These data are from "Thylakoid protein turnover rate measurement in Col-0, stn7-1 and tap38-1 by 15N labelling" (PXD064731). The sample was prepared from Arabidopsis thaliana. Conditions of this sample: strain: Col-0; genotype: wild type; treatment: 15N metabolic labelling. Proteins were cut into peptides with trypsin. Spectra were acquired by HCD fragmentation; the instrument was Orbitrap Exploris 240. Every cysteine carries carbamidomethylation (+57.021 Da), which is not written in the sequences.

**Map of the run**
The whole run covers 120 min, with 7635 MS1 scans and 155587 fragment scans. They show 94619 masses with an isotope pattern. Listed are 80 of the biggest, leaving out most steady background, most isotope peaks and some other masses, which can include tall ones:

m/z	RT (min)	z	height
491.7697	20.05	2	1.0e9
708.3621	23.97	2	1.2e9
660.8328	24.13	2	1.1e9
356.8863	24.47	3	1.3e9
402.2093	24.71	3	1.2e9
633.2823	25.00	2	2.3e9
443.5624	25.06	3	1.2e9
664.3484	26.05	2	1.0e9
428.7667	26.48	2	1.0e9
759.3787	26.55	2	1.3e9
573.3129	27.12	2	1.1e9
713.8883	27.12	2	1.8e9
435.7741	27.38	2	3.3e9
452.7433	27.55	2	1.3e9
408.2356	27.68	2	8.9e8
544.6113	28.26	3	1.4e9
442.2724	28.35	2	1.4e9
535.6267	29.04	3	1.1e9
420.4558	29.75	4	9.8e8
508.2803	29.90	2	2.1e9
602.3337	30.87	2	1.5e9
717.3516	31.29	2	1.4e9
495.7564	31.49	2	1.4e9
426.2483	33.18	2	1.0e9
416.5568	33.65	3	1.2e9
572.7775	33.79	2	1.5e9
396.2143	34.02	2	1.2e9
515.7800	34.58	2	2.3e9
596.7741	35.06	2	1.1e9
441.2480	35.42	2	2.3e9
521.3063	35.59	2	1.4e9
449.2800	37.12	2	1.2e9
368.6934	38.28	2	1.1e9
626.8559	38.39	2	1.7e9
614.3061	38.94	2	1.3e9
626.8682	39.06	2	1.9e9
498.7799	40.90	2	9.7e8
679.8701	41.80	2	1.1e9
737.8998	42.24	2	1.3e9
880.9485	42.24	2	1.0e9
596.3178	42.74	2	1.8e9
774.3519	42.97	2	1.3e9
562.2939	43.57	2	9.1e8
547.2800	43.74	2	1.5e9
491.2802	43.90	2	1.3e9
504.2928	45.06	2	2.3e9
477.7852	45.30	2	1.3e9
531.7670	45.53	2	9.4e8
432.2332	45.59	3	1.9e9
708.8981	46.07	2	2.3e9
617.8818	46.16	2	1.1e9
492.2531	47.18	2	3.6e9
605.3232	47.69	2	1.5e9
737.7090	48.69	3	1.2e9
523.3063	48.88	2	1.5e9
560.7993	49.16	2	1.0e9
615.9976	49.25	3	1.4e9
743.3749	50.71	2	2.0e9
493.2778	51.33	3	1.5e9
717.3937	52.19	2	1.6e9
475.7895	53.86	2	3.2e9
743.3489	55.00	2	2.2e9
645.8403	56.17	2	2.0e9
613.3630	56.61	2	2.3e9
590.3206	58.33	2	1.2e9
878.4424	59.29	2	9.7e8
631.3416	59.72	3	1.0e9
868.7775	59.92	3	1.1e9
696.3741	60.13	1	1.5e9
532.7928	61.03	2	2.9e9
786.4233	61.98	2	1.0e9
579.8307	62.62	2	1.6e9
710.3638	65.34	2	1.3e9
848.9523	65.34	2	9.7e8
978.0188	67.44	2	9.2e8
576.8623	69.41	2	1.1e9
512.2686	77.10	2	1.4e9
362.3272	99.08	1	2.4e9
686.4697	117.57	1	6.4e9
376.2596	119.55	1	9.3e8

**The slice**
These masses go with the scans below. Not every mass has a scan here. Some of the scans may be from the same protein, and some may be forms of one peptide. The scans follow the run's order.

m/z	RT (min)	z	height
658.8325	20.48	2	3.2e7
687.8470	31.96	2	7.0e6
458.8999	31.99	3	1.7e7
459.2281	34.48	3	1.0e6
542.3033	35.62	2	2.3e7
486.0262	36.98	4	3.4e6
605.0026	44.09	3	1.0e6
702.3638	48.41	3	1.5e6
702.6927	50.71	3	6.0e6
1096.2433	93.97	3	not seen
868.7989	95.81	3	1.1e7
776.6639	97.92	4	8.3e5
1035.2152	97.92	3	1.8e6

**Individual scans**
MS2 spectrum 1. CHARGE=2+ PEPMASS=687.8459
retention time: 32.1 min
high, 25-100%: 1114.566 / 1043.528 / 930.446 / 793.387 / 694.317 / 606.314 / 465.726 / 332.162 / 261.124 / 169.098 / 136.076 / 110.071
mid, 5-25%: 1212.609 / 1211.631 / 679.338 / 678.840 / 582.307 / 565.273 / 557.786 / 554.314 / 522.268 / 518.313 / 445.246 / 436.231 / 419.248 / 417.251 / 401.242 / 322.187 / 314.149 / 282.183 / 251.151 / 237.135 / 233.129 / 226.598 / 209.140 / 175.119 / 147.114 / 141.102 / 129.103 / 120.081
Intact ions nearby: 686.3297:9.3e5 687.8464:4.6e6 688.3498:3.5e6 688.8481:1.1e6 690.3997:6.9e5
Explained peaks:
| m/z | ion |
|---|---|
| 110.07 | immonium H |
| 120.08 | immonium F |
| 136.08 | immonium Y |
| 141.10 | int. PA-CO |
| 169.10 | int. PA |
| 175.12 | y1 |
| 209.14 | int. HV-CO |
| 233.13 | a2 |
| 237.14 | int. HV |
| 251.15 | int. LH |
| 261.12 | b2 |
| 282.18 | int. PAL |
| 314.15 | b3-H2O |
| 322.19 | y2 |
| 332.16 | b3 |
| 417.25 | a4 |
| 436.23 | y3 |
| 445.25 | b4 |
| 465.73 | y7²⁺ |
| 518.31 | int. PALHV |
| 522.27 | y8²⁺ |
| 554.31 | a5 |
| 557.79 | y9²⁺ |
| 565.27 | y4 |
| 582.31 | b5 |
| 606.31 | y10²⁺ |
| 678.84 | parent-H2O²⁺ |
| 679.34 | parent-NH3²⁺ |
| 694.32 | y5 |
| 793.39 | y6 |
| 930.45 | y7 |
| 1043.53 | y8 |
| 1114.57 | y9 |
What it could be:
1) YPALHVEENFR | 99%
Source protein: Porphobilinogen deaminase, chloroplastic (HEMC, Q43316)

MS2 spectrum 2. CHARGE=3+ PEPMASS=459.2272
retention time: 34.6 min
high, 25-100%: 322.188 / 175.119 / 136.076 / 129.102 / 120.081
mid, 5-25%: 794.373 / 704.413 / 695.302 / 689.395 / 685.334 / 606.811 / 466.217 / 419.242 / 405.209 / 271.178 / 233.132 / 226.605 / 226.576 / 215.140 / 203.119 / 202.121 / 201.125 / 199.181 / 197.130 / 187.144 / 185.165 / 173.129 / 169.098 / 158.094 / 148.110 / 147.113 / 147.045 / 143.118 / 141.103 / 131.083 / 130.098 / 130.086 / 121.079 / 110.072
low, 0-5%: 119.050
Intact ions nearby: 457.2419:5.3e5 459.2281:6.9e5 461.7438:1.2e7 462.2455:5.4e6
Compared with scan 1, the neutral mass is about 0.98 Da heavier. Recurring here: that scan's y1 and y2. Moved by the same mass, divided by the ion's charge: scan 1's y5 to 695.30, y6 to 794.37, y7²⁺ to 466.22, y10²⁺ to 606.81.
Explained peaks:
| m/z | ion |
|---|---|
| 110.07 | immonium H |
| 120.08 | immonium F |
| 136.08 | immonium Y |
| 141.10 | int. PA-CO |
| 158.09 | y1-NH3 |
| 169.10 | int. PA |
| 175.12 | y1 |
| 233.13 | a2 |
| 322.19 | y2 |
| 419.24 | int. PALH |
| 466.22 | y7²⁺ |
| 606.81 | y10²⁺ |
| 695.30 | y5 |
| 794.37 | y6 |
What it could be:
1) YPALHVEEN[+0.9840]FR | 99%
Source protein: Porphobilinogen deaminase, chloroplastic (HEMC, Q43316)

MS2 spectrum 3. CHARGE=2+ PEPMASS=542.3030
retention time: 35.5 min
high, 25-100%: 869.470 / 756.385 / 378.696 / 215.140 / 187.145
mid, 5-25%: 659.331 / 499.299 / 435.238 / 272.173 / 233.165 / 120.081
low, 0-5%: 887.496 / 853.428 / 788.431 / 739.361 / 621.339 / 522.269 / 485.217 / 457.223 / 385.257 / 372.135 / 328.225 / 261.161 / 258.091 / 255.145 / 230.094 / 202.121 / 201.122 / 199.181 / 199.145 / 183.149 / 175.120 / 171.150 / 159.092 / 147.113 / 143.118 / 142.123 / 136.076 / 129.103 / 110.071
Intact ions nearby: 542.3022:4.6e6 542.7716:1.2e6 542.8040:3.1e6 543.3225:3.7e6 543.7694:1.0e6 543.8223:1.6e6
Explained peaks:
| m/z | ion |
|---|---|
| 175.12 | y1 |
| 187.15 | a2 |
| 215.14 | b2 |
| 230.09 | int. PC-CO |
| 255.15 | y2-NH3 |
| 258.09 | int. PC |
| 272.17 | y2 |
| 328.23 | b3 |
| 372.14 | int. PCN |
| 378.70 | y6²⁺ |
| 385.26 | y3 |
| 435.24 | y7²⁺ |
| 485.22 | int. LPCN |
| 499.30 | y4 |
| 659.33 | y5 |
| 739.36 | y6-NH3 |
| 756.39 | y6 |
| 869.47 | y7 |
What it could be:
1) TILPCNLPR | 99%
Source protein: Porphobilinogen deaminase, chloroplastic (HEMC, Q43316)

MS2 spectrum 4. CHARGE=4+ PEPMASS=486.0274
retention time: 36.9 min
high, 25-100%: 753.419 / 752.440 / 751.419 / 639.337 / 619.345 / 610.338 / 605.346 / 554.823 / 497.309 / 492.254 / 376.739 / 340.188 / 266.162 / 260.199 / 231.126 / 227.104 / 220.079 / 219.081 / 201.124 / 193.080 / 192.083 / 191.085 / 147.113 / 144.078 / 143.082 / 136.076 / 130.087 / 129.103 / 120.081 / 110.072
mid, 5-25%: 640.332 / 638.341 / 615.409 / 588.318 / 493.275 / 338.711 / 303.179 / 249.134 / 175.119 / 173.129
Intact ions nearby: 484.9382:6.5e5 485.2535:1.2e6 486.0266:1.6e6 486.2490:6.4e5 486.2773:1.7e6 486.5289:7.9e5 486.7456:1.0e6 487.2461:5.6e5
Explained peaks:
| m/z | ion |
|---|---|
| 110.07 | immonium H |
| 129.10 | y1-H2O |
| 130.09 | y1-NH3 |
| 147.11 | y1 |
| 249.13 | b2-NH3 |
| 260.20 | y2 |
| 266.16 | b2 |
| 340.19 | int. PEL |
| 376.74 | y6²⁺ |
| 492.25 | b4 |
| 493.28 | int. IHIE |
| 497.31 | y9²⁺ |
| 554.82 | y10²⁺ |
| 588.32 | b5-NH3 |
| 605.35 | b5 |
| 610.34 | y11-H2O²⁺ |
| 615.41 | y5 |
| 619.35 | y11²⁺ |
What it could be:
1) KHPELVEDGAIHIEIIK | 99%
Source protein: Porphobilinogen deaminase, chloroplastic (HEMC, Q43316)

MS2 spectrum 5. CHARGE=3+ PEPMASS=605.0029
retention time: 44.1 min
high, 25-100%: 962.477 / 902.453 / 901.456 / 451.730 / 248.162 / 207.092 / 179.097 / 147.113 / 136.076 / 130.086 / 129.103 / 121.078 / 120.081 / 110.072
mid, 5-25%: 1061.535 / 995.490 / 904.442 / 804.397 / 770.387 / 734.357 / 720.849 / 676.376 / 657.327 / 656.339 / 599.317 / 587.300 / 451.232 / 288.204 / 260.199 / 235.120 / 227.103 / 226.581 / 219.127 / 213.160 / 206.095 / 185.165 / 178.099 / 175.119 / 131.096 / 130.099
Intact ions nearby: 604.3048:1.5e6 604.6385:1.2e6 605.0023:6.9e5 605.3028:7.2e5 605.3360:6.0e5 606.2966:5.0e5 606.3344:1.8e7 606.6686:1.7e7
Explained peaks:
| m/z | ion |
|---|---|
| 110.07 | immonium H |
| 129.10 | y1-H2O |
| 130.09 | y1-NH3 |
| 147.11 | y1 |
| 235.12 | b2 |
| 260.20 | y2 |
| 599.32 | parent-NH3³⁺ |
| 656.34 | b12²⁺ |
| 1061.54 | b10 |
What it could be:
1) HPELVEDGAIHIEIIK | 90%
Source protein: Porphobilinogen deaminase, chloroplastic (HEMC, Q43316)

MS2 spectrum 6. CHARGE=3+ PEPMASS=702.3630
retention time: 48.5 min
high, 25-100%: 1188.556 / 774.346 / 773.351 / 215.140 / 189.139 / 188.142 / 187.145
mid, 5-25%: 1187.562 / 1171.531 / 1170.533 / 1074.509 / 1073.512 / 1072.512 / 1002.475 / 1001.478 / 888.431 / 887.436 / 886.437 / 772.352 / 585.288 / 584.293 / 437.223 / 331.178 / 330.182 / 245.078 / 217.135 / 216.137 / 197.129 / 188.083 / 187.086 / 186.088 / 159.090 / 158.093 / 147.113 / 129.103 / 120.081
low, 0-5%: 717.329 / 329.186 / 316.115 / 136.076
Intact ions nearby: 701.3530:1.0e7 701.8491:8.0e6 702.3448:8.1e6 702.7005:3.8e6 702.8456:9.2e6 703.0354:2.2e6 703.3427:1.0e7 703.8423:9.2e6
Explained peaks:
| m/z | ion |
|---|---|
| 129.10 | y1-H2O |
| 147.11 | y1 |
| 215.14 | a2 |
| 584.29 | y5-NH3 |
| 1074.51 | b10-H2O |
What it could be:
1) EIDEALINGHIDIAVHSMK | 60%
Source protein: Porphobilinogen deaminase, chloroplastic (HEMC, Q43316), if the peptide is right

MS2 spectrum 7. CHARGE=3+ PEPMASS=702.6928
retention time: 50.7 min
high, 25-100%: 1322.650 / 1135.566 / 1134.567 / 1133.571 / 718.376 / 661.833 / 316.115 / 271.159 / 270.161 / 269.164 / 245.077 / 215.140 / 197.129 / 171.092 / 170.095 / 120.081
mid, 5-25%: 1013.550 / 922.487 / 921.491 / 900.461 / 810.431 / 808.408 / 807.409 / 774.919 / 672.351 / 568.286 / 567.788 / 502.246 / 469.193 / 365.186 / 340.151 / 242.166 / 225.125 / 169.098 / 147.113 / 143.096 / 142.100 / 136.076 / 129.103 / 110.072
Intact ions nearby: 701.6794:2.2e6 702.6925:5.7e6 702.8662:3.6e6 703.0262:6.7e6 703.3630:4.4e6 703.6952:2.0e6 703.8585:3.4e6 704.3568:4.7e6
Explained peaks:
| m/z | ion |
|---|---|
| 110.07 | immonium H |
| 129.10 | y1-H2O |
| 147.11 | y1 |
| 215.14 | a2 |
| 225.13 | b2-H2O |
| 316.12 | int. DEA |
| 340.15 | b3-H2O |
| 365.19 | y3 |
| 469.19 | b4-H2O |
| 502.25 | y4 |
| 661.83 | y12²⁺ |
| 672.35 | y6 |
| 718.38 | y13²⁺ |
| 774.92 | y14²⁺ |
| 810.43 | y15²⁺ |
| 900.46 | y8 |
| 1013.55 | y9 |
| 1133.57 | y10-NH3 |
| 1322.65 | y12 |
What it could be:
1) EIDEALIN[+0.9840]GHIDIAVHSMK | 95%
Source protein: Porphobilinogen deaminase, chloroplastic (HEMC, Q43316)

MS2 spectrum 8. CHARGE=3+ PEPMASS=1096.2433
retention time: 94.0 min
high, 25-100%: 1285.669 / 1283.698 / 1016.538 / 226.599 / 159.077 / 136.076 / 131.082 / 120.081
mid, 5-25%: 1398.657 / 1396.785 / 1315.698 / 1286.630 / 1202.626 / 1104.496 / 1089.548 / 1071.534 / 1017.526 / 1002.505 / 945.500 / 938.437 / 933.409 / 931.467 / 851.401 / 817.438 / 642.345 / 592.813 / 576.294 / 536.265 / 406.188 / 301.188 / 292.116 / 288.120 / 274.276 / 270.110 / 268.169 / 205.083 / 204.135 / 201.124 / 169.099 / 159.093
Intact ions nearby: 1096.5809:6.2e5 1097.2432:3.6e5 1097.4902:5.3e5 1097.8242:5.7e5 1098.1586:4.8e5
Explained peaks:
| m/z | ion |
|---|---|
| 268.17 | int. PAV |
| 406.19 | y3 |
| 536.27 | b10-H2O²⁺ |
| 576.29 | y5 |
| 592.81 | b11-H2O²⁺ |
| 642.35 | y13²⁺ |
| 817.44 | y8 |
| 931.47 | b8 |
| 945.50 | y9 |
| 1002.51 | b9 |
| 1016.54 | y10 |
| 1071.53 | b10-H2O |
| 1089.55 | b10 |
| 1202.63 | b11 |
| 1283.70 | y13 |
| 1315.70 | b12 |
| 1396.79 | y14 |
What it could be:
1) RLSMTENVASILSLDEMLPAVAQGAIGIACR | 90%
Source protein: Porphobilinogen deaminase, chloroplastic (HEMC, Q43316)

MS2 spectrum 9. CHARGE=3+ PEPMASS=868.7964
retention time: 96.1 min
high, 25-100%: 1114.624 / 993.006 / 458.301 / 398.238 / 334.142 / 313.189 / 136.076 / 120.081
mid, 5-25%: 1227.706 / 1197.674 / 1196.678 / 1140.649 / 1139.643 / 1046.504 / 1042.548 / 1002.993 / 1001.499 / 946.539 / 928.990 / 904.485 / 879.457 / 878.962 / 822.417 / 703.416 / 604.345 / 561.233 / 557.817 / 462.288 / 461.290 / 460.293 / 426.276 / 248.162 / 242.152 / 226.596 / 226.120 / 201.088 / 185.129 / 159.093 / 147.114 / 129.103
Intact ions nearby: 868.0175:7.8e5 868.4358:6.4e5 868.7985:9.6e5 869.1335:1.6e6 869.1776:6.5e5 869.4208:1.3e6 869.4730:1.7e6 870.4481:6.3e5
Explained peaks:
| m/z | ion |
|---|---|
| 120.08 | immonium F |
| 226.12 | int. PAG |
| 334.14 | b3 |
| 557.82 | y12²⁺ |
| 604.35 | y6 |
| 703.42 | y7 |
| 946.54 | y10 |
| 1046.50 | b10-H2O |
| 1114.62 | y12 |
| 1227.71 | y13 |
What it could be:
1) DAFICLTAATLAELPAGSVVGTASLR | 60%
Source protein: Porphobilinogen deaminase, chloroplastic (HEMC, Q43316), if the peptide is right

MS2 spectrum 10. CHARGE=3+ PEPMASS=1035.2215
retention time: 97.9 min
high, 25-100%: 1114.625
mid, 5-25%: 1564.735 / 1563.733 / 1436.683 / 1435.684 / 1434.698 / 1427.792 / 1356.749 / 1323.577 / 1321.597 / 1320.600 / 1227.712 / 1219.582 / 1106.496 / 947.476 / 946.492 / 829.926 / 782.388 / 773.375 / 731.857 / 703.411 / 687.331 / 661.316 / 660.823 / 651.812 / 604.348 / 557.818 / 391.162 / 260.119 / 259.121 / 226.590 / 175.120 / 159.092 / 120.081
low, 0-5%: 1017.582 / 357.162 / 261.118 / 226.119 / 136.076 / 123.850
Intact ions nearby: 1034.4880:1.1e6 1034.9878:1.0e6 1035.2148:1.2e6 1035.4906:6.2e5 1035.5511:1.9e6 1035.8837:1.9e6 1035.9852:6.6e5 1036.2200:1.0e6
Explained peaks:
| m/z | ion |
|---|---|
| 120.08 | immonium F |
| 175.12 | y1 |
| 226.12 | int. PAG |
| 557.82 | y12²⁺ |
| 604.35 | y6 |
| 651.81 | b11-H2O²⁺ |
| 660.82 | b11²⁺ |
| 687.33 | b12-H2O²⁺ |
| 703.41 | y7 |
| 731.86 | b13²⁺ |
| 773.38 | b14-H2O²⁺ |
| 782.39 | b14²⁺ |
| 829.93 | b15-H2O²⁺ |
| 1017.58 | y11 |
| 1106.50 | b9 |
| 1114.63 | y12 |
| 1219.58 | b10 |
| 1227.71 | y13 |
| 1356.75 | y14 |
| 1427.79 | y15 |
| 1563.73 | b14 |
| 1564.74 | b14 M+1 |
What it could be:
1) EDVRDAFICLTAATLAELPAGSVVGTASLR | 90%
Source protein: Porphobilinogen deaminase, chloroplastic (HEMC, Q43316)

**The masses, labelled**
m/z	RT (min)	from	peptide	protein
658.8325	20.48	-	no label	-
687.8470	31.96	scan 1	YPALHVEENFR	HEMC
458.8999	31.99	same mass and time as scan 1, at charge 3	YPALHVEENFR	HEMC
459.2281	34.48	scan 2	YPALHVEEN[+0.9840]FR	HEMC
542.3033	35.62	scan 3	TILPCNLPR	HEMC
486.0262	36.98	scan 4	KHPELVEDGAIHIEIIK	HEMC
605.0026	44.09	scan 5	HPELVEDGAIHIEIIK	HEMC
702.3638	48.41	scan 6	EIDEALINGHIDIAVHSMK (uncertain)	HEMC, if the peptide is right
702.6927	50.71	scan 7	EIDEALIN[+0.9840]GHIDIAVHSMK	HEMC
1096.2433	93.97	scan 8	RLSMTENVASILSLDEMLPAVAQGAIGIACR	HEMC
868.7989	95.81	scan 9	DAFICLTAATLAELPAGSVVGTASLR (uncertain)	HEMC, if the peptide is right
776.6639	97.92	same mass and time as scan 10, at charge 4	EDVRDAFICLTAATLAELPAGSVVGTASLR	HEMC
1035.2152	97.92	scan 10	EDVRDAFICLTAATLAELPAGSVVGTASLR	HEMC

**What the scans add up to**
- Scans 1, 2, 3, 4, 5, 7, 8 and 10: 7 peptides of Porphobilinogen deaminase, chloroplastic (HEMC, Q43316). These scans cover residues 99-115, 138-156, 166-204, 213-223 and 250-280 of its 382 residues. Scans 6 and 9 may belong here too.